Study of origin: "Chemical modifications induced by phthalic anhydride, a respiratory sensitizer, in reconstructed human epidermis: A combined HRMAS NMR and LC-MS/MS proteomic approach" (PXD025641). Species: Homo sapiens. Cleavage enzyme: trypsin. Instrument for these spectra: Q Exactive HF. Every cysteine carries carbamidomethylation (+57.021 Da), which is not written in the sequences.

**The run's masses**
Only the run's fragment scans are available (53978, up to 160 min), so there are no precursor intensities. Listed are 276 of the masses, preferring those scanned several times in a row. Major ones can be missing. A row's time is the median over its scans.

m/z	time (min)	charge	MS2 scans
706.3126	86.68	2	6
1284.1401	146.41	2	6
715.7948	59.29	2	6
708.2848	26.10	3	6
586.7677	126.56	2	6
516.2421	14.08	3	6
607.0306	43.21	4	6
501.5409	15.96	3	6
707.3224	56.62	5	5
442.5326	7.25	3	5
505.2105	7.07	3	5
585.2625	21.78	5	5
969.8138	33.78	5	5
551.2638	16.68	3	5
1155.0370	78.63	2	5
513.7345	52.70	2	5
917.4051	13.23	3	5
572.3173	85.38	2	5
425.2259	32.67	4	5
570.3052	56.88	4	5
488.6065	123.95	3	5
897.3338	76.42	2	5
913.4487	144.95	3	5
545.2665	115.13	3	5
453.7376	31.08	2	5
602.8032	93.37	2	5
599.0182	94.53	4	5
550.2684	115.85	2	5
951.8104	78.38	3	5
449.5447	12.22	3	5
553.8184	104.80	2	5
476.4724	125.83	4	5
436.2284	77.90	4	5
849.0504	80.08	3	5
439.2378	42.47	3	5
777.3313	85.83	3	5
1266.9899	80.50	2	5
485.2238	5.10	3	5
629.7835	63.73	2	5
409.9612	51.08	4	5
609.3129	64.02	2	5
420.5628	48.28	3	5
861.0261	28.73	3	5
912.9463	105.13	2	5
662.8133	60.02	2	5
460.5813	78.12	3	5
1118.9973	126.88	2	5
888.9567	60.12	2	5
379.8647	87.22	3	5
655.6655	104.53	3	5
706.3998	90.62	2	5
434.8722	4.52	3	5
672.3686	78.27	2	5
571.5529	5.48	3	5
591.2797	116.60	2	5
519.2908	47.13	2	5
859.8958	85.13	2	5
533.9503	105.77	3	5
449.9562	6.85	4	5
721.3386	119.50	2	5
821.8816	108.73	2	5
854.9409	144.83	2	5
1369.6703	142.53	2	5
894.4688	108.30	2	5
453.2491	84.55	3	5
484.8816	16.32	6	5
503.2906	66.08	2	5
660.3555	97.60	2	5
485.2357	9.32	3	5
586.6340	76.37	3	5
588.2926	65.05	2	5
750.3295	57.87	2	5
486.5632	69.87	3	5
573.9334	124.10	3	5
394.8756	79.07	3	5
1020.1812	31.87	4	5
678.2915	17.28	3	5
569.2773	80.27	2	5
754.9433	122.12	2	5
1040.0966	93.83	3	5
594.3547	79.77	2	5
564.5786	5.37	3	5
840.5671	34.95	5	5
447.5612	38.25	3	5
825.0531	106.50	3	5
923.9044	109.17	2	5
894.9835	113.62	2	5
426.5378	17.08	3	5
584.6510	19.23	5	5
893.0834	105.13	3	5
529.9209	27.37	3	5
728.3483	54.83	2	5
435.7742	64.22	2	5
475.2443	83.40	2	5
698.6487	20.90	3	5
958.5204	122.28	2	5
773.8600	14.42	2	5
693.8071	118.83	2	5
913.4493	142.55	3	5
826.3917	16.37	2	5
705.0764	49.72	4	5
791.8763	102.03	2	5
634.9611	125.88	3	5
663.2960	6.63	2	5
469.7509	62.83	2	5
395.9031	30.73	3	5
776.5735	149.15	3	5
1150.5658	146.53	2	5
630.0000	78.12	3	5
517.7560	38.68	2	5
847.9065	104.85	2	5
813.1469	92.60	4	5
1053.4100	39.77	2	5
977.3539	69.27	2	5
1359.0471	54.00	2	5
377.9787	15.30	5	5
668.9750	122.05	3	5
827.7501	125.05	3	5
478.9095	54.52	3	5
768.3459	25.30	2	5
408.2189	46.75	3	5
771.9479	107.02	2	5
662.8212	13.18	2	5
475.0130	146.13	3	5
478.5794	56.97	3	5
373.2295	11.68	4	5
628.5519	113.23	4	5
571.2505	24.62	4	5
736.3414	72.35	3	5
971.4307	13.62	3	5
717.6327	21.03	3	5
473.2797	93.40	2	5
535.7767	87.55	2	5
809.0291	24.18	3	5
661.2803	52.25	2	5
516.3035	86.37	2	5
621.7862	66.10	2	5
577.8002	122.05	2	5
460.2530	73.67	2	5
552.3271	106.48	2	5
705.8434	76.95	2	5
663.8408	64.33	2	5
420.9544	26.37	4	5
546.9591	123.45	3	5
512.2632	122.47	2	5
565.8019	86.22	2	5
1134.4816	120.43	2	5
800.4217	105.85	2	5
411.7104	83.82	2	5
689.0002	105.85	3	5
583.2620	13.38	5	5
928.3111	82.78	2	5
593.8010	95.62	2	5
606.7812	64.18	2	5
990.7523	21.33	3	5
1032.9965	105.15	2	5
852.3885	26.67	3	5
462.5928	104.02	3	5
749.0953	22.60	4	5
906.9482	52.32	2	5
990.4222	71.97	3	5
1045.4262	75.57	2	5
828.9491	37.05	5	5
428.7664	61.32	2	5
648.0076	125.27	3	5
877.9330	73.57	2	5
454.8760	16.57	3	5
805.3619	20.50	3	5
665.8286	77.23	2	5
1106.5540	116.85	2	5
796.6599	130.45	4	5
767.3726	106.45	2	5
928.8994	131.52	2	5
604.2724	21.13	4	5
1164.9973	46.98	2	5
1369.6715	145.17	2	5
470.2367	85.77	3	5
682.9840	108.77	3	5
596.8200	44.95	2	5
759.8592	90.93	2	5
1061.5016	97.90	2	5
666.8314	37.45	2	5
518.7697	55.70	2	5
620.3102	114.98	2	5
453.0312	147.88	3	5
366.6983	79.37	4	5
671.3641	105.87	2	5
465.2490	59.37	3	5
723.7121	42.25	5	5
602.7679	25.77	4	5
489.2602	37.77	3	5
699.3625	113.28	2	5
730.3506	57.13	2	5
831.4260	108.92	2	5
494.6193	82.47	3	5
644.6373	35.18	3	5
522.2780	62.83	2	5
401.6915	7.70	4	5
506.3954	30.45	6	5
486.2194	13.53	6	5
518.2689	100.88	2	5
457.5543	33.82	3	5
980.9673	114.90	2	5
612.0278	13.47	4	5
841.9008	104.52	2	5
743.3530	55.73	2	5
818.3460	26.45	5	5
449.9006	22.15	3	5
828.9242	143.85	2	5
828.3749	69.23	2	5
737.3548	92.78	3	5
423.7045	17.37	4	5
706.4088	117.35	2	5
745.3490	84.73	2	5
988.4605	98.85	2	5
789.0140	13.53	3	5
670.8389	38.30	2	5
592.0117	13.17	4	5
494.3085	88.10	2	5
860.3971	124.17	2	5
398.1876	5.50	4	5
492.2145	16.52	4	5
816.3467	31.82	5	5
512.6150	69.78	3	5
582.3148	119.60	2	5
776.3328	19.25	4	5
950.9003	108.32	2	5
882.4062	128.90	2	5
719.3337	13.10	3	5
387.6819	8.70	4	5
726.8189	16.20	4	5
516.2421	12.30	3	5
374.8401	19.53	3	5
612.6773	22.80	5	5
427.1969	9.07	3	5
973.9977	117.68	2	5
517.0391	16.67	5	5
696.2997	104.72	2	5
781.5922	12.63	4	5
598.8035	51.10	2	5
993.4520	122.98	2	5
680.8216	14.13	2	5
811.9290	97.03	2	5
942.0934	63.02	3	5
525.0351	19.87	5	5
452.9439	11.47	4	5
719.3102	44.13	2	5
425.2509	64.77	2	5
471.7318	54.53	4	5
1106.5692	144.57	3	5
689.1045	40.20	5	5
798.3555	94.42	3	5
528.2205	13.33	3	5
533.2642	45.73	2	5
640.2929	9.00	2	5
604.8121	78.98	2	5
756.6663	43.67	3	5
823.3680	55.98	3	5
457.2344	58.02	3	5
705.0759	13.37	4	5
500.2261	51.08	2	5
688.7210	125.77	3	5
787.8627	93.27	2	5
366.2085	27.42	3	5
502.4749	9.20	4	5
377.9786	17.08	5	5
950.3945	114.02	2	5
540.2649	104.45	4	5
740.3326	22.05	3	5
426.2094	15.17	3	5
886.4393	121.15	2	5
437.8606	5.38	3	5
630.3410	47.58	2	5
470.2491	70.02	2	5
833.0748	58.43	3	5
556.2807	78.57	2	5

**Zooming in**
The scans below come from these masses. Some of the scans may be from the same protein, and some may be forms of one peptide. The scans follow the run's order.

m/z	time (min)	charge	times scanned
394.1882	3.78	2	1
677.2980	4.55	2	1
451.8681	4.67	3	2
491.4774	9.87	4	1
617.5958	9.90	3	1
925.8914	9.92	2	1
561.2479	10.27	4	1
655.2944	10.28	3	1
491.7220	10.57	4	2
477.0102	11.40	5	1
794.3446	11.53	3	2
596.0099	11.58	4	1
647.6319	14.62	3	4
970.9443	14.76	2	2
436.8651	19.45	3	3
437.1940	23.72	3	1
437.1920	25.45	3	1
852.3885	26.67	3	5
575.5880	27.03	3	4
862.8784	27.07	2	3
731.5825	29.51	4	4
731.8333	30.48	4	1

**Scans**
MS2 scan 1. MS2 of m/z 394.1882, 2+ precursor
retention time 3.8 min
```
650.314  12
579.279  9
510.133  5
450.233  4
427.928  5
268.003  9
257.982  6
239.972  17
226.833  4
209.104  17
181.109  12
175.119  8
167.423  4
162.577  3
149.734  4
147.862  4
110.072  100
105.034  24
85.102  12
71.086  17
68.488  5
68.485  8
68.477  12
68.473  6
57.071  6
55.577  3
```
Peak annotations: {"175.12": "y1 +R", "450.23": "y4 +TSS", "579.28": "y5 +E", "650.31": "y6 +A", "209.10": "b2 +HA", "181.11": "a2", "110.07": "imm. H"}
Top hit: HAETSSR
Conf.: 99%

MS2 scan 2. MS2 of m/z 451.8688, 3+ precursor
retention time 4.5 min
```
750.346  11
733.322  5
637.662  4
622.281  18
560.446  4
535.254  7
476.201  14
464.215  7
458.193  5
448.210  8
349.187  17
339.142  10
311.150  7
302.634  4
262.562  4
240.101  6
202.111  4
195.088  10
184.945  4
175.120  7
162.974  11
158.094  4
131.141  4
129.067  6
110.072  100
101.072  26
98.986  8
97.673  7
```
Peak annotations: {"175.12": "y1 +R", "349.19": "y3 +SS", "464.22": "y4 +D", "535.25": "y5 +A", "622.28": "y6 +S", "750.35": "y7 +Q", "195.09": "b2 +HG", "339.14": "b4 +SG", "476.20": "b5 +H", "302.63": "b6^2+ +Q", "158.09": "y1-NH3", "733.32": "y7-NH3", "458.19": "b5-H2O", "311.15": "a4", "448.21": "a5", "101.07": "imm. Q", "110.07": "imm. H"}
Top hit: HGSGHQQSADSSR
Conf.: 99%

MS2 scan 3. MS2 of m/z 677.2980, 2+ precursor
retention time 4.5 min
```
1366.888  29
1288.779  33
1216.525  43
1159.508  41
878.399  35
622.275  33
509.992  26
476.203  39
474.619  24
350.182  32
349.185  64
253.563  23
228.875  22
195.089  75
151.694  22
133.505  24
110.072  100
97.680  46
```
The same neutral mass as scan 2, in a different charge state and at about the same time. The peaks in common include scan 2's b2, b5, y3 and y6.
Peak annotations: {"349.19": "y3 +SSR", "622.28": "y6 +SAD", "878.40": "y8 +QQ", "1159.51": "y11 +SGH", "1216.53": "y12 +G", "195.09": "b2 +HG", "476.20": "b5 +SGH", "110.07": "imm. H"}
Top hit: HGSGHQQSADSSR
Conf.: 90%

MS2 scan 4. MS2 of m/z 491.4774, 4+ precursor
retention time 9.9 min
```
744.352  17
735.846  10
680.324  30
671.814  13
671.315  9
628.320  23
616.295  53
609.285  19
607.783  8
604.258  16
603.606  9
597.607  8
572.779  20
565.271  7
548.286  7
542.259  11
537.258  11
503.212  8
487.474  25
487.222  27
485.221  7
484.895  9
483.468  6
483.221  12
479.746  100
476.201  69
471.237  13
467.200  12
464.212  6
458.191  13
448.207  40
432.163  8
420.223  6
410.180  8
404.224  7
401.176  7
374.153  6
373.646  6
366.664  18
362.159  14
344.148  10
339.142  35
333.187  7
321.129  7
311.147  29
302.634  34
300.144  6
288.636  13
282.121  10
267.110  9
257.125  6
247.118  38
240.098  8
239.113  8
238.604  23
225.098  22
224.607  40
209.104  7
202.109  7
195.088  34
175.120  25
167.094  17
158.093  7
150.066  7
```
Relative to scan 2, the neutral mass is about 609.30 Da heavier. The peaks in common include scan 2's b2, b4, b5, b6^2+ and y1.
Peak annotations: {"175.12": "y1 +R", "333.19": "y3 +TG", "404.22": "y4 +A", "628.32": "y6 +HS", "479.75": "y9^2+ +SSR", "537.26": "y10^2+ +D", "572.78": "y11^2+ +A", "616.30": "y12^2+ +S", "680.32": "y13^2+ +Q", "744.35": "y14^2+ +Q", "542.26": "y15^3+ +H", "609.29": "y18^3+ +GSG", "195.09": "b2 +HG", "282.12": "b3 +S", "339.14": "b4 +G", "476.20": "b5 +H", "238.60": "b5^2+", "604.26": "b6 +Q", "302.63": "b6^2+", "366.66": "b7^2+ +Q", "410.18": "b8^2+ +S", "503.21": "b10^2+ +AD", "158.09": "y1-NH3", "471.24": "y9-NH3^2+", "607.78": "y12-NH3^2+", "671.32": "y13-H2O^2+", "671.81": "y13-NH3^2+", "735.85": "y14-NH3^2+", "321.13": "b4-H2O", "458.19": "b5-H2O", "401.18": "b8-H2O^2+", "167.09": "a2", "311.15": "a4", "448.21": "a5", "487.22": "parent-NH3^4+", "225.10": "internal-HS", "257.13": "internal-QQ", "487.47": "parent-NH3^4+ 13C"}
Top hit: HGSGHQQSADSSRHSATGR
Conf.: 99%

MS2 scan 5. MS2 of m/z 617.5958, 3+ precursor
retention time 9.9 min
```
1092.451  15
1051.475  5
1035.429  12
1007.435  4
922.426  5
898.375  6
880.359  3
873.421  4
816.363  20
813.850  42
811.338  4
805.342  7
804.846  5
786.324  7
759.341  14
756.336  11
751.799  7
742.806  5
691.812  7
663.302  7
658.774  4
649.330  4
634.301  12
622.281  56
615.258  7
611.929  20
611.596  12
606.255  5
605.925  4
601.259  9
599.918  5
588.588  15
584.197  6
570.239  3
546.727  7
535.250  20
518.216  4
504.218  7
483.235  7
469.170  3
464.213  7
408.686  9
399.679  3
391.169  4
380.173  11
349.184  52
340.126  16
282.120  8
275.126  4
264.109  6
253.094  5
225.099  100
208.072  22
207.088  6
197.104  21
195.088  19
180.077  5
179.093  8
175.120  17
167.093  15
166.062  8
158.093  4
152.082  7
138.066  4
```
Peak annotations: {"175.12": "y1 +R", "349.18": "y3 +SS", "464.21": "y4 +D", "535.25": "y5 +A", "622.28": "y6 +S", "759.34": "y7 +H", "380.17": "y7^2+", "816.36": "y8 +G", "408.69": "y8^2+", "634.30": "y12^2+", "691.81": "y13^2+ +D", "756.34": "y14^2+ +E", "813.85": "y15^2+ +D", "588.59": "y16^3+ +H", "225.10": "b2 +SH", "340.13": "b3 +D", "469.17": "b4 +E", "584.20": "b5 +D", "811.34": "b7 +RA", "898.38": "b8 +S", "1035.43": "b9 +H", "518.22": "b9^2+", "1092.45": "b10 +G", "546.73": "b10^2+", "615.26": "b11^2+ +H", "658.77": "b12^2+ +S", "751.80": "b14^2+ +AD", "158.09": "y1-NH3", "399.68": "y8-H2O^2+", "804.85": "y15-H2O^2+", "805.34": "y15-NH3^2+", "207.09": "b2-H2O", "880.36": "b8-H2O", "606.26": "b11-H2O^2+", "742.81": "b14-H2O^2+", "786.32": "b15-H2O^2+", "197.10": "a2", "1007.44": "a9", "611.60": "parent-H2O^3+", "611.93": "parent-NH3^3+", "167.09": "internal-HG-CO", "195.09": "internal-HG", "253.09": "internal-HD", "264.11": "internal-SHG-H2O", "282.12": "internal-SHG"}
Top hit: SHDEDRASHGHSADSSR
Conf.: 99%

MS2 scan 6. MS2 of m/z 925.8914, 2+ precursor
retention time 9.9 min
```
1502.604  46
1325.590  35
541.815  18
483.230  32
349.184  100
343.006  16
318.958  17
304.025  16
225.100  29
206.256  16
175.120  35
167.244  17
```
The same neutral mass as scan 5, in a different charge state and at about the same time. Shared peaks include scan 5's b2, y1 and y3.
Peak annotations: {"175.12": "y1 +R", "349.18": "y3 +SS", "225.10": "b2 +SH", "1502.60": "b14"}
Top hit: SHDEDRASHGHSADSSR
Conf.: 60%
Other possibilities: another sequence or form [40%]

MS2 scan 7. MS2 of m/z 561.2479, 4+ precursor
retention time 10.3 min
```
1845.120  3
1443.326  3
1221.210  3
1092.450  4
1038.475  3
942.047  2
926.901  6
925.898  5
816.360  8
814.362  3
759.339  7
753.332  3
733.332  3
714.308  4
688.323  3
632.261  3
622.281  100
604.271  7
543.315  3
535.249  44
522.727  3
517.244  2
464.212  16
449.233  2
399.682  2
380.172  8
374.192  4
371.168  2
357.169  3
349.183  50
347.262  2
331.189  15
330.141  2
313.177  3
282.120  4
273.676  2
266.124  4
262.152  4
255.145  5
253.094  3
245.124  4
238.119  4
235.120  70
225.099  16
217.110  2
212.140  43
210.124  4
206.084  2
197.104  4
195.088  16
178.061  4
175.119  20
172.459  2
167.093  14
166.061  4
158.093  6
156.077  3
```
Peak annotations: {"175.12": "y1 +R", "262.15": "y2 +S", "349.18": "y3 +S", "464.21": "y4 +D", "535.25": "y5 +A", "622.28": "y6 +S", "759.34": "y7 +H", "380.17": "y7^2+", "816.36": "y8 +G", "371.17": "y11^3+ +ASH", "925.90": "y17^2+", "235.12": "b2 +HP", "158.09": "y1-NH3", "245.12": "y2-NH3", "604.27": "y6-H2O", "399.68": "y8-H2O^2+", "217.11": "b2-H2O", "374.19": "b3-NH3", "167.09": "internal-HG-CO", "195.09": "internal-HG", "197.10": "internal-SH-CO", "225.10": "internal-SH", "253.09": "internal-HD", "282.12": "internal-SHG"}
Top hit: HPRSHDEDRASHGHSADSSR picked at isotope +1
Conf.: 90%

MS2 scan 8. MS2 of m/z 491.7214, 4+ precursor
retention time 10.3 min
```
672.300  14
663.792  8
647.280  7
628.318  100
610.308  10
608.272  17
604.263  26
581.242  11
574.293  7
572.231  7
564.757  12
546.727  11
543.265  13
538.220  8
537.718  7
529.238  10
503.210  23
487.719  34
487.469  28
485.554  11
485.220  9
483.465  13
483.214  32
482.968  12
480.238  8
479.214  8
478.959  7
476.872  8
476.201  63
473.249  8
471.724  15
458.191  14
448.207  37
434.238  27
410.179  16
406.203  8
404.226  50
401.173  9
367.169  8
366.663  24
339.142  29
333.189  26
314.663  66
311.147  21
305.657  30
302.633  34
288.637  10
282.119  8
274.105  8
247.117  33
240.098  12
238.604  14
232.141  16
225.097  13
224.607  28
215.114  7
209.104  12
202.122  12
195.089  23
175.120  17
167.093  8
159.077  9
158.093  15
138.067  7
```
Relative to scan 4, this peptide measures about 0.98 Da heavier. Shared peaks include that scan's b6^2+, b7^2+, b8^2+, b10^2+, y1, y3, y4 and y6. Moved by the same mass, divided by the ion's charge: that scan's y9^2+ to 480.24.
Peak annotations: {"175.12": "y1 +R", "232.14": "y2 +G", "333.19": "y3 +T", "404.23": "y4 +A", "628.32": "y6 +HS", "314.66": "y6^2+", "480.24": "y9^2+ +SSR[Deamidated]", "195.09": "b2 +HG", "282.12": "b3 +S", "339.14": "b4 +G", "476.20": "b5 +H", "238.60": "b5^2+", "604.26": "b6 +Q", "302.63": "b6^2+", "366.66": "b7^2+ +Q", "410.18": "b8^2+ +S", "503.21": "b10^2+ +AD", "546.73": "b11^2+ +S", "158.09": "y1-NH3", "215.11": "y2-NH3", "473.25": "y5-H2O", "610.31": "y6-H2O", "305.66": "y6-H2O^2+", "471.72": "y9-NH3^2+", "529.24": "y10-NH3^2+", "564.76": "y11-NH3^2+", "608.27": "y12-NH3^2+", "672.30": "y13-NH3^2+", "458.19": "b5-H2O", "401.17": "b8-H2O^2+", "537.72": "b11-H2O^2+", "581.24": "b12-H2O^2+", "167.09": "a2", "311.15": "a4", "448.21": "a5", "487.47": "parent-NH3^4+", "159.08": "internal-SA", "225.10": "internal-HS", "274.11": "internal-SAD", "487.72": "parent-NH3^4+ 13C", "538.22": "b11-H2O^2+ 13C"}
Top hit: HGSGHQQSADSSR[Deamidated]HSATGR
Conf.: 90%

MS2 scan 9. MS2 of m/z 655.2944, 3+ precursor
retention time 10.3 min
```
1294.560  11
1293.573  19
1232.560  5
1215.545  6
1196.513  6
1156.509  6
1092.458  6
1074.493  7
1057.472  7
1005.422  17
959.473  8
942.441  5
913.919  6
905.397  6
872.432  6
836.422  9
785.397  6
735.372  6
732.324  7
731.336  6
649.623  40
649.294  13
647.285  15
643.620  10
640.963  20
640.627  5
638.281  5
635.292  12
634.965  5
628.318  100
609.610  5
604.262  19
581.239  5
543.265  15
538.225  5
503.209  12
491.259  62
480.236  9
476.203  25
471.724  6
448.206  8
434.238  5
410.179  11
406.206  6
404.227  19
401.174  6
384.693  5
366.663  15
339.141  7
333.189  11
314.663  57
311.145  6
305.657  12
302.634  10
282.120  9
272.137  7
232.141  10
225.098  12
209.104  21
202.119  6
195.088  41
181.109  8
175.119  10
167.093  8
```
Same neutral mass as scan 8, in a different charge state and at about the same time. The peaks in common include scan 8's b10^2+, y1, y2, y3, y4, y6, y6^2+ and y9^2+.
Peak annotations: {"175.12": "y1 +R", "232.14": "y2 +G", "333.19": "y3 +T", "404.23": "y4 +A", "491.26": "y5 +S", "628.32": "y6 +H", "314.66": "y6^2+", "785.40": "y7 +R[Deamidated]", "872.43": "y8 +S", "959.47": "y9 +S", "480.24": "y9^2+", "1074.49": "y10 +D", "1232.56": "y12 +SA", "913.92": "y18^2+", "609.61": "y18^3+", "195.09": "b2 +HG", "282.12": "b3 +S", "339.14": "b4 +G", "476.20": "b5 +H", "604.26": "b6 +Q", "302.63": "b6^2+", "732.32": "b7 +Q", "366.66": "b7^2+", "410.18": "b8^2+ +S", "1005.42": "b10 +AD", "503.21": "b10^2+", "1092.46": "b11 +S", "305.66": "y6-H2O^2+", "384.69": "y7-NH3^2+", "942.44": "y9-NH3", "471.72": "y9-NH3^2+", "1057.47": "y10-NH3", "1215.55": "y12-NH3", "905.40": "y18-NH3^2+", "401.17": "b8-H2O^2+", "581.24": "b12-H2O^2+", "167.09": "a2", "311.15": "a4", "448.21": "a5", "649.29": "parent-H2O^3+", "649.62": "parent-NH3^3+", "225.10": "internal-HS"}
Top hit: HGSGHQQSADSSR[Deamidated]HSATGR
Conf.: 90%

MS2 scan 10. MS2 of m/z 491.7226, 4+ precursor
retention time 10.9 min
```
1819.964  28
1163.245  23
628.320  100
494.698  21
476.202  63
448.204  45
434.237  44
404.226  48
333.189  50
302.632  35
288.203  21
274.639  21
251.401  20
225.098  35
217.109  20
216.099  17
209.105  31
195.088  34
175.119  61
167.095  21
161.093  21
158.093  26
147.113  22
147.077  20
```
Same neutral mass as scan 9, in a different charge state. A modification may sit on another residue here, which would move the fragments between the two sites. The peaks in common include that scan's b2, b5, b6^2+, y1, y3, y4 and y6.
Peak annotations: {"175.12": "y1 +R", "333.19": "y3 +TG", "404.23": "y4 +A", "628.32": "y6 +HS", "195.09": "b2 +HG", "476.20": "b5 +SGH", "302.63": "b6^2+ +Q", "158.09": "y1-NH3", "494.70": "b10-H2O^2+", "448.20": "a5", "225.10": "internal-HS"}
Top hit: HGSGHQQ[Deamidated]SADSSRHSATGR
Conf.: 60%
Other possibilities: HGSGHQ[Deamidated]QSADSSRHSATGR [20%]; HGSGHQQSADSSRHSATGR picked at isotope +1 [10%]

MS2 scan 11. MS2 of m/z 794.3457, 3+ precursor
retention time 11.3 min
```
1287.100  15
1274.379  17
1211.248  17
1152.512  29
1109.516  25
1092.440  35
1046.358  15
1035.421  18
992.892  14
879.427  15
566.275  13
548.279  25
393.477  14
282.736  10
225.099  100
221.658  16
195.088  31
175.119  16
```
Relative to scan 5, this peptide measures about 530.25 Da heavier. Recurring here: scan 5's b2, b9, b10 and y1. Moved by the same mass: that scan's y3 to 879.43 (y8 here), y6 to 1152.51 (y11 here).
Peak annotations: {"175.12": "y1 +R", "879.43": "y8", "1152.51": "y11 +SAD", "225.10": "b2 +SH", "1035.42": "b9", "1092.44": "b10 +G", "195.09": "internal-HG"}
Top hit: SHDEDRASHGHSADSSRQ[Deamidated]SGTR
Conf.: 70%
Other possibilities: SHDEDRASHGHSADSSRQSGTR picked at isotope +1 [10%]; another sequence or form [20%]

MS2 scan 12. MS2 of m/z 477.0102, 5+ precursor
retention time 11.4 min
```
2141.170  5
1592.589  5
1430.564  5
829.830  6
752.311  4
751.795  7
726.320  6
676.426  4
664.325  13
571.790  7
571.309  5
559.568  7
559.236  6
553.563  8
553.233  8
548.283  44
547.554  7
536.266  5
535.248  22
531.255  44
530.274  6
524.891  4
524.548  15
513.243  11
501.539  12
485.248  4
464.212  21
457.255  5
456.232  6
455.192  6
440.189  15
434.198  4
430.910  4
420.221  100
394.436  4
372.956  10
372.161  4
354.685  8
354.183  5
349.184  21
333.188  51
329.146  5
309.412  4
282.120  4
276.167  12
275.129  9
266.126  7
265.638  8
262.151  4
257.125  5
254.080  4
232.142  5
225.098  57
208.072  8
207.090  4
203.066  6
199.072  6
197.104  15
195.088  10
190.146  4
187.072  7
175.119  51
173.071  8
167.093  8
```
Peak annotations: {"175.12": "y1 +R", "276.17": "y2 +T", "333.19": "y3 +G", "420.22": "y4 +S", "548.28": "y5 +Q", "225.10": "b2 +SH", "501.54": "b14^3+", "530.27": "y5-H2O", "531.26": "y5-NH3", "265.64": "y5-H2O^2+", "207.09": "b2-H2O", "829.83": "b16-H2O^2+", "197.10": "a2", "167.09": "internal-HG-CO", "187.07": "internal-AD", "195.09": "internal-HG", "203.07": "internal-DS", "282.12": "internal-SHG"}
Top hit: SHDEDRASHGHSADSSRQSGTR picked at isotope +1
Conf.: 55%
Other possibilities: SHDEDRASHGHSADSSRQ[Deamidated]SGTR [35%]

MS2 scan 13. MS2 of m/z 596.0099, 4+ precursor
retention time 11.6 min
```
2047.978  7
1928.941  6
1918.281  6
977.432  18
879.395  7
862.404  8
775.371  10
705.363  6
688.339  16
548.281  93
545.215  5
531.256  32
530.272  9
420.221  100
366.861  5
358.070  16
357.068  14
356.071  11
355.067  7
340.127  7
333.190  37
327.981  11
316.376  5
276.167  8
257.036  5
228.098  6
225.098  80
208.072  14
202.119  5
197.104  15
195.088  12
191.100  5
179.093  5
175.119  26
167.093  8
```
Relative to scan 5, the neutral mass is about 530.24 Da heavier. The peaks in common include that scan's b2, b3 and y1.
Peak annotations: {"175.12": "y1 +R", "276.17": "y2 +T", "333.19": "y3 +G", "420.22": "y4 +S", "705.36": "y6 +RQ[Deamidated]", "225.10": "b2 +SH", "340.13": "b3 +D", "531.26": "y5-H2O", "688.34": "y6-NH3", "775.37": "y7-NH3", "862.40": "y8-NH3", "977.43": "y9-NH3", "197.10": "a2", "167.09": "internal-HG-CO", "195.09": "internal-HG"}
Top hit: SHDEDRASHGHSADSSRQ[Deamidated]SGTR
Conf.: 90%

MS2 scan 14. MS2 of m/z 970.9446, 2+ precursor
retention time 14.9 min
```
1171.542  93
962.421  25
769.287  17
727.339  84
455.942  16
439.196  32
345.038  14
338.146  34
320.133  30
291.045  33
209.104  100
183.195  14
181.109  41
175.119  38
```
Peak annotations: {"175.12": "y1 +R", "209.10": "b2 +HA", "338.15": "b3 +E", "439.20": "b4 +T", "320.13": "b3-H2O", "181.11": "a2", "962.42": "parent-NH3^2+"}
Top hit: HAETSSRGQTASSHEQ[Deamidated]AR
Conf.: 20%
Other possibilities: HAETSSRGQTASSHEQAR picked at isotope +1 [20%]; HAETSSRGQ[Deamidated]TASSHEQAR [15%]; another sequence or form [45%]

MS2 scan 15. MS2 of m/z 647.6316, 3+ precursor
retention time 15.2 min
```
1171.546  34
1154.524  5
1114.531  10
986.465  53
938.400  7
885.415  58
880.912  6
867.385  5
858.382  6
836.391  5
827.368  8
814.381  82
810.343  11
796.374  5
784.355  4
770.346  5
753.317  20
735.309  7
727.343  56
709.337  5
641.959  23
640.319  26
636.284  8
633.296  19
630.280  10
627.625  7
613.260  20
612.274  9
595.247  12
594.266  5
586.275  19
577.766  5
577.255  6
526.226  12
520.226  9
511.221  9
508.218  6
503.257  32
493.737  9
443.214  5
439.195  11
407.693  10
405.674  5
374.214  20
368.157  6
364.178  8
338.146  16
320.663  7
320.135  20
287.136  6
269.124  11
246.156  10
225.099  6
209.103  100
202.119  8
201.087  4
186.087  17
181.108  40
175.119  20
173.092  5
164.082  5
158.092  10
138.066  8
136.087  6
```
Peak annotations: {"175.12": "y1 +R", "246.16": "y2 +A", "374.21": "y3 +Q", "503.26": "y4 +E", "640.32": "y5 +H", "320.66": "y5^2+", "727.34": "y6 +S", "364.18": "y6^2+", "814.38": "y7 +S", "407.69": "y7^2+", "885.42": "y8 +A", "443.21": "y8^2+", "986.47": "y9 +T", "493.74": "y9^2+", "1114.53": "y10 +Q", "1171.55": "y11 +G", "586.28": "y11^2+", "209.10": "b2 +HA", "338.15": "b3 +E", "439.20": "b4 +T", "526.23": "b5 +S", "613.26": "b6 +S", "770.35": "b7 +R[Deamidated]", "827.37": "b8 +G", "158.09": "y1-NH3", "709.34": "y6-H2O", "796.37": "y7-H2O", "1154.52": "y11-NH3", "577.77": "y11-NH3^2+", "858.38": "y16-NH3^2+", "320.14": "b3-H2O", "508.22": "b5-H2O", "595.25": "b6-H2O", "753.32": "b7-NH3", "810.34": "b8-NH3", "405.67": "b8-NH3^2+", "938.40": "b9-NH3", "520.23": "b10-NH3^2+", "181.11": "a2", "641.96": "parent-NH3^3+", "173.09": "internal-TA", "186.09": "internal-GQ", "201.09": "internal-AE", "225.10": "internal-SH", "269.12": "internal-GQT-H2O", "287.14": "internal-GQT"}
Top hit: HAETSSR[Deamidated]GQTASSHEQAR
Conf.: 90%

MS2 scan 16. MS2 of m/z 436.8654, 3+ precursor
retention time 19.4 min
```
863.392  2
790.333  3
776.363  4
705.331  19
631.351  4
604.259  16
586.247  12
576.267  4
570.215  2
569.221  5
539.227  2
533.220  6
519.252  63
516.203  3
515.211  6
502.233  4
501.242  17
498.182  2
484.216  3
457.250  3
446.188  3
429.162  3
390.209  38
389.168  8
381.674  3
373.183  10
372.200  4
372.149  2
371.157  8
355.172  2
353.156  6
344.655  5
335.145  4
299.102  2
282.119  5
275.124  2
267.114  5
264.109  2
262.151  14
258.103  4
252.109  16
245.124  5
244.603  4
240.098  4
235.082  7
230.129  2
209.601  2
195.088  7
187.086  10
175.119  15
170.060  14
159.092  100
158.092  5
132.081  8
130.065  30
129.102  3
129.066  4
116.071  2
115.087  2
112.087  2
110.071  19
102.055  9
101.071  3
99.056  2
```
Peak annotations: {"175.12": "y1 +R", "262.15": "y2 +S", "390.21": "y3 +Q", "519.25": "y4 +E", "705.33": "y5 +W", "776.36": "y6 +A", "863.39": "y7 +S", "252.11": "b2 +NH", "389.17": "b3 +H", "195.09": "b3^2+", "446.19": "b4 +G", "533.22": "b5 +S", "267.11": "b5^2+", "604.26": "b6 +A", "790.33": "b7 +W", "158.09": "y1-NH3", "245.12": "y2-NH3", "372.20": "y3-H2O", "373.18": "y3-NH3", "501.24": "y4-H2O", "344.66": "y5-NH3^2+", "235.08": "b2-NH3", "371.16": "b3-H2O", "429.16": "b4-NH3", "515.21": "b5-H2O", "586.25": "b6-H2O", "576.27": "a6", "264.11": "internal-HGS-H2O", "275.12": "internal-HH", "282.12": "internal-HGS", "353.16": "internal-HGSA", "101.07": "imm. Q", "102.06": "imm. E", "110.07": "imm. H", "112.09": "imm. R-NH3", "159.09": "imm. W"}
Top hit: NHHGSAWEQSR
Conf.: 99%

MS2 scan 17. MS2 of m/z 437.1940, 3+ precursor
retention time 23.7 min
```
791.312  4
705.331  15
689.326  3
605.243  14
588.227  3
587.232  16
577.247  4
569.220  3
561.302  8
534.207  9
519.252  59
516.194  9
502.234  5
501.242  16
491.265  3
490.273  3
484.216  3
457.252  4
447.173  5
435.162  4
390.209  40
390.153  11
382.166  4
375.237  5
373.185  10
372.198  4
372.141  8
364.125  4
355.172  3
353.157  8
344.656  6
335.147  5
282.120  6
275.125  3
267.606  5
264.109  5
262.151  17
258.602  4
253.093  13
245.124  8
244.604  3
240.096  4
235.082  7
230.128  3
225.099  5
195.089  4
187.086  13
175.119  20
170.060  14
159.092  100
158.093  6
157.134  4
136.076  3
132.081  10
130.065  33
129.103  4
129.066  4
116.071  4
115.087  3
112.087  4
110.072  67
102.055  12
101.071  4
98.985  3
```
Against scan 16, the neutral mass is about 0.99 Da heavier. Recurring here: scan 16's y1, y2, y3, y4 and y5. Shifted by that mass, divided by the ion's charge: that scan's b2 to 253.09, b3 to 390.15, b4 to 447.17, b5 to 534.21, b5^2+ to 267.61.
Peak annotations: {"175.12": "y1 +R", "262.15": "y2 +S", "390.21": "y3 +Q", "519.25": "y4 +E", "705.33": "y5 +W", "253.09": "b2 +N[Deamidated]H", "390.15": "b3 +H", "447.17": "b4 +G", "534.21": "b5 +S", "267.61": "b5^2+", "605.24": "b6 +A", "158.09": "y1-NH3", "245.12": "y2-NH3", "372.20": "y3-H2O", "373.19": "y3-NH3", "501.24": "y4-H2O", "344.66": "y5-NH3^2+", "235.08": "b2-H2O", "372.14": "b3-H2O", "516.19": "b5-H2O", "258.60": "b5-H2O^2+", "587.23": "b6-H2O", "225.10": "a2", "577.25": "a6", "195.09": "internal-HG", "264.11": "internal-HGS-H2O", "275.13": "internal-HH", "282.12": "internal-HGS", "353.16": "internal-HGSA", "101.07": "imm. Q", "102.06": "imm. E", "110.07": "imm. H", "112.09": "imm. R-NH3", "159.09": "imm. W"}
Top hit: N[Deamidated]HHGSAWEQSR
Conf.: 99%

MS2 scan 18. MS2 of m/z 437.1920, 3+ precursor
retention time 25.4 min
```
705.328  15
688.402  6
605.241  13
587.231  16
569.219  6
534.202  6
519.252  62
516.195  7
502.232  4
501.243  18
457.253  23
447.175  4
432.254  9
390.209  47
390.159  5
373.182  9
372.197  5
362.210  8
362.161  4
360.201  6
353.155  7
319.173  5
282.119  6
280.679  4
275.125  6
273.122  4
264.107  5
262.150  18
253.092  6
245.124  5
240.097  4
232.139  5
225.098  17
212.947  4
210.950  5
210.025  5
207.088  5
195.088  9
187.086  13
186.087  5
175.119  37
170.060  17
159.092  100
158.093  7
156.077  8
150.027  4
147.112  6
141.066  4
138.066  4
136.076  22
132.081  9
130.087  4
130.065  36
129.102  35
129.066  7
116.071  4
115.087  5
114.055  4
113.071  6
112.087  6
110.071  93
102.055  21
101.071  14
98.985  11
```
Same precursor as scan 17, but 2 min later. The peaks in common include scan 17's b4, b5, b6, y1, y2, y3, y4 and y5.
Peak annotations: {"175.12": "y1 +R", "262.15": "y2 +S", "390.21": "y3 +Q", "519.25": "y4 +E", "705.33": "y5 +W", "253.09": "b2 +N[Deamidated]H", "447.18": "b4 +HG", "534.20": "b5 +S", "605.24": "b6 +A", "158.09": "y1-NH3", "245.12": "y2-NH3", "372.20": "y3-H2O", "373.18": "y3-NH3", "501.24": "y4-H2O", "516.20": "b5-H2O", "587.23": "b6-H2O", "225.10": "a2", "362.16": "a3", "195.09": "internal-HG", "264.11": "internal-HGS-H2O", "275.13": "internal-HH", "282.12": "internal-HGS", "353.16": "internal-HGSA", "101.07": "imm. Q", "102.06": "imm. E", "110.07": "imm. H", "112.09": "imm. R-NH3", "159.09": "imm. W"}
Top hit: N[Deamidated]HHGSAWEQSR
Conf.: 99%

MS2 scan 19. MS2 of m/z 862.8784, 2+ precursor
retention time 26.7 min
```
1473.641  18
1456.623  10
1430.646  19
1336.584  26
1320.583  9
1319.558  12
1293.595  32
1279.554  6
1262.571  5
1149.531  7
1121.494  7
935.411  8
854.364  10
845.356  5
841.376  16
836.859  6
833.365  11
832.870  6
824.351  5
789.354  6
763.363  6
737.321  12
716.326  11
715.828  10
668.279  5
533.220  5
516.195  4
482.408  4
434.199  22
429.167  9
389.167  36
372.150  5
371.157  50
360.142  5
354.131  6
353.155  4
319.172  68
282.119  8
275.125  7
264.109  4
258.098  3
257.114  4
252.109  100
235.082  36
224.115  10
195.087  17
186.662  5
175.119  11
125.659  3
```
Relative to scan 16, this peptide measures about 416.17 Da heavier. Recurring here: scan 16's b2, b3, b5 and y1. Shifted by that mass: that scan's y4 to 935.41 (y8 here), y5 to 1121.49 (y9 here), y7 to 1279.55 (y11 here).
Peak annotations: {"175.12": "y1 +R", "319.17": "y3 +GS", "434.20": "y4 +D", "935.41": "y8", "1121.49": "y9 +W", "1279.55": "y11 +SA", "1336.58": "y12 +G", "1473.64": "y13 +H", "737.32": "y13^2+", "252.11": "b2 +NH", "389.17": "b3 +H", "533.22": "b5 +GS", "789.35": "y7-NH3", "1319.56": "y12-NH3", "1456.62": "y13-NH3", "235.08": "b2-NH3", "371.16": "b3-H2O", "429.17": "b4-NH3", "516.20": "b5-NH3", "224.12": "a2", "854.36": "parent-NH3^2+", "195.09": "internal-HG", "264.11": "internal-HGS-H2O", "275.13": "internal-HH", "282.12": "internal-HGS", "353.16": "internal-HGSA"}
Top hit: NHHGSAWEQSR[Deamidated]DGSR
Conf.: 80%
Other possibilities: NHHGSAWEQ[Deamidated]SRDGSR [15%]

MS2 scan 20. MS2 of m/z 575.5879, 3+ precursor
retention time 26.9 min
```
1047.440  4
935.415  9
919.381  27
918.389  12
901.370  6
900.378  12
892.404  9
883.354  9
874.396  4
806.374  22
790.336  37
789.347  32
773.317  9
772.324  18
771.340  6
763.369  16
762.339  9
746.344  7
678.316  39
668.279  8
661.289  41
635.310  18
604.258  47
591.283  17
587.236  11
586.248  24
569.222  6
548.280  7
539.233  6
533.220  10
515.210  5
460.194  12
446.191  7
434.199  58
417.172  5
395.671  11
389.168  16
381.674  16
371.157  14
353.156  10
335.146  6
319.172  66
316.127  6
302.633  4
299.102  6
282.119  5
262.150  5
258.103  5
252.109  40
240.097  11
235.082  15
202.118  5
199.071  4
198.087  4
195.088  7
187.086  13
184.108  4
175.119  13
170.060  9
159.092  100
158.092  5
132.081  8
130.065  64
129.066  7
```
Relative to scan 16, this peptide measures about 416.17 Da heavier. Recurring here: that scan's b3, b3^2+, b4, b5, b6, b7, y1 and y2. Shifted by that mass: that scan's y3 to 806.37 (y7 here), y4 to 935.42 (y8 here).
Peak annotations: {"175.12": "y1 +R", "262.15": "y2 +S", "319.17": "y3 +G", "434.20": "y4 +D", "591.28": "y5 +R[Deamidated]", "678.32": "y6 +S", "806.37": "y7 +Q", "935.42": "y8 +E", "252.11": "b2 +NH", "389.17": "b3 +H", "195.09": "b3^2+", "446.19": "b4 +G", "533.22": "b5 +S", "604.26": "b6 +A", "302.63": "b6^2+", "790.34": "b7 +W", "395.67": "b7^2+", "919.38": "b8 +E", "460.19": "b8^2+", "1047.44": "b9 +Q", "158.09": "y1-NH3", "417.17": "y4-NH3", "661.29": "y6-NH3", "789.35": "y7-NH3", "918.39": "y8-NH3", "235.08": "b2-NH3", "371.16": "b3-H2O", "515.21": "b5-H2O", "586.25": "b6-H2O", "587.24": "b6-NH3", "772.32": "b7-H2O", "773.32": "b7-NH3", "901.37": "b8-H2O", "762.34": "a7", "282.12": "internal-HGS", "316.13": "internal-WE", "353.16": "internal-HGSA", "159.09": "imm. W"}
Top hit: NHHGSAWEQSR[Deamidated]DGSR
Conf.: 90%

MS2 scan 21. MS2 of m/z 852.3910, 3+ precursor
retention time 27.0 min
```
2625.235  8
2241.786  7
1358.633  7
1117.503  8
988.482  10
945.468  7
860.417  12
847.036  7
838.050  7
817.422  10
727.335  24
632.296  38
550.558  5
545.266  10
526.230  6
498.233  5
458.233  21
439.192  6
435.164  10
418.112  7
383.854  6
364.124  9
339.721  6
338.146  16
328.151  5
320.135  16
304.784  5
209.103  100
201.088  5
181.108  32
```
Peak annotations: {"458.23": "y4", "545.27": "y5 +S", "632.30": "y6 +S", "988.48": "y9 +Q[Deamidated]AR", "1117.50": "y10 +E", "209.10": "b2 +HA", "338.15": "b3 +E", "439.19": "b4 +T", "526.23": "b5 +S", "320.14": "b3-H2O", "181.11": "a2", "201.09": "internal-AE"}
Top hit: HAETSSRGQTASSHEQ[Deamidated]ARSSPGER picked at isotope +1
Conf.: 60%
Other possibilities: HAETSSRGQ[Deamidated]TASSHEQARSSPGER picked at isotope +1 [20%]; HAETSSRGQTASSHEQARSSPGER picked at isotope +2 [10%]

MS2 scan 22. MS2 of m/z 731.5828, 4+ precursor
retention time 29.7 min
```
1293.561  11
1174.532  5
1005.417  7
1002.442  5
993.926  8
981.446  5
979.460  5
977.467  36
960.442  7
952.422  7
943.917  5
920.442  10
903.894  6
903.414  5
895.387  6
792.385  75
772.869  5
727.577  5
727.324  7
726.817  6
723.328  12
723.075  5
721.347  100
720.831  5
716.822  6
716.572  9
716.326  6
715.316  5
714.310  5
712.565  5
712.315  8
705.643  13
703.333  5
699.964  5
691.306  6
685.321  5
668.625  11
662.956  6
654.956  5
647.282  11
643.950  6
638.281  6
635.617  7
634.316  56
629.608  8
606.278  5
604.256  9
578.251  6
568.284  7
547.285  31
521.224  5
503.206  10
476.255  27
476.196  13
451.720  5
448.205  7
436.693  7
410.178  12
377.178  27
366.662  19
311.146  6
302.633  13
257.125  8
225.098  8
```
Peak annotations: {"377.18": "y3 +SDR", "547.29": "y5 +AV", "634.32": "y6 +S", "721.35": "y7 +S", "792.39": "y8 +A", "920.44": "y9 +Q", "977.47": "y10 +G", "476.20": "b5", "604.26": "b6 +Q", "302.63": "b6^2+", "366.66": "b7^2+ +Q", "410.18": "b8^2+ +S", "1005.42": "b10 +AD", "503.21": "b10^2+", "703.33": "y7-H2O", "903.41": "y9-NH3", "451.72": "y9-H2O^2+", "960.44": "y10-NH3", "714.31": "b7-H2O", "436.69": "b9-H2O^2+", "448.21": "a5", "225.10": "internal-HS", "257.13": "internal-QQ", "715.32": "b7-H2O 13C", "716.33": "b7-H2O 13C2"}
Top hit: HGSGHQQSADSSRHSATGRGQASSAVSDR picked at isotope +2
Conf.: 80%
Other possibilities: HGSGHQQSADSSRHSATGRGQ[Deamidated]ASSAVSDR picked at isotope +1 [5%]

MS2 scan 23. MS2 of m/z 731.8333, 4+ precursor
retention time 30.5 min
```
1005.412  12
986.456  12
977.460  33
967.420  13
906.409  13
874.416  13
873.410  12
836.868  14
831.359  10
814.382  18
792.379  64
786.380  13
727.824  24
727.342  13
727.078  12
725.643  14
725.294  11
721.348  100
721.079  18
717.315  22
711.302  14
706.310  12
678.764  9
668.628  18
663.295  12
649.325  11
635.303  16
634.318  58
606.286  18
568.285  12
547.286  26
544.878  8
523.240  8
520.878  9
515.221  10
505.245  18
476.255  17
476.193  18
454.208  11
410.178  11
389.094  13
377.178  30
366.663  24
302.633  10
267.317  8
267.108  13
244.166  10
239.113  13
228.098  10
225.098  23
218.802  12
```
Peak annotations: {"377.18": "y3 +SDR", "476.26": "y4 +V", "547.29": "y5 +A", "634.32": "y6 +S", "721.35": "y7 +S", "792.38": "y8 +A", "977.46": "y10 +GQ", "476.19": "b5", "302.63": "b6^2+ +Q", "366.66": "b7^2+ +Q", "410.18": "b8^2+ +S", "1005.41": "b10 +AD", "727.82": "b14-H2O^2+", "225.10": "internal-HS"}
Top hit: HGSGHQQSADSSRHSATGRGQASSAVSDR picked at isotope +3
Conf.: 70%
Other possibilities: HGSGHQQSADSSRHSATGRGQ[Deamidated]ASSAVSDR picked at isotope +2 [15%]

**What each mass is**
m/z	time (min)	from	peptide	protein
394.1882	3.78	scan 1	HAETSSR	FLG
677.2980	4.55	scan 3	HGSGHQQSADSSR	FLG
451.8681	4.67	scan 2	HGSGHQQSADSSR	FLG
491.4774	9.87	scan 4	HGSGHQQSADSSRHSATGR	FLG
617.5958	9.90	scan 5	SHDEDRASHGHSADSSR	FLG
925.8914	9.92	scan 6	SHDEDRASHGHSADSSR (uncertain)	FLG, if the peptide is right
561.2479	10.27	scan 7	HPRSHDEDRASHGHSADSSR picked at isotope +1	FLG
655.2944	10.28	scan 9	HGSGHQQSADSSR[Deamidated]HSATGR	FLG
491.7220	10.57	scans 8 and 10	HGSGHQQSADSSR[Deamidated]HSATGR	FLG
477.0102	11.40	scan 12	SHDEDRASHGHSADSSRQSGTR picked at isotope +1 (uncertain)	FLG
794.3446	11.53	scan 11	SHDEDRASHGHSADSSRQ[Deamidated]SGTR (uncertain)	FLG, if the peptide is right
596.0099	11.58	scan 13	SHDEDRASHGHSADSSRQ[Deamidated]SGTR	FLG
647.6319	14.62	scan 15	HAETSSR[Deamidated]GQTASSHEQAR	FLG
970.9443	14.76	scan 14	HAETSSRGQTASSHEQ[Deamidated]AR (only a guess)	FLG, if the peptide is right
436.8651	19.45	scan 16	NHHGSAWEQSR	FLG
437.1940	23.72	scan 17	N[Deamidated]HHGSAWEQSR	FLG
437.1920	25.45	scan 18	N[Deamidated]HHGSAWEQSR	FLG
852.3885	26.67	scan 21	HAETSSRGQTASSHEQ[Deamidated]ARSSPGER picked at isotope +1 (uncertain)	FLG
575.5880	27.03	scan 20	NHHGSAWEQSR[Deamidated]DGSR	FLG
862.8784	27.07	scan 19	NHHGSAWEQSR[Deamidated]DGSR (site uncertain)	FLG
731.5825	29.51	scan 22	HGSGHQQSADSSRHSATGRGQASSAVSDR picked at isotope +2 (uncertain)	FLG
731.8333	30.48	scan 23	HGSGHQQSADSSRHSATGRGQASSAVSDR picked at isotope +3 (uncertain)	FLG

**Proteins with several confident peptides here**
- Scans 1, 2, 3, 4, 5, 7, 8, 9, 10, 12, 13, 15, 16, 17, 18, 19, 20, 21, 22 and 23: 11 peptides of Filaggrin (FLG, P20930). These scans cover residues 320-412 of its 4061 residues. Scans 6, 11 and 14 may belong here too.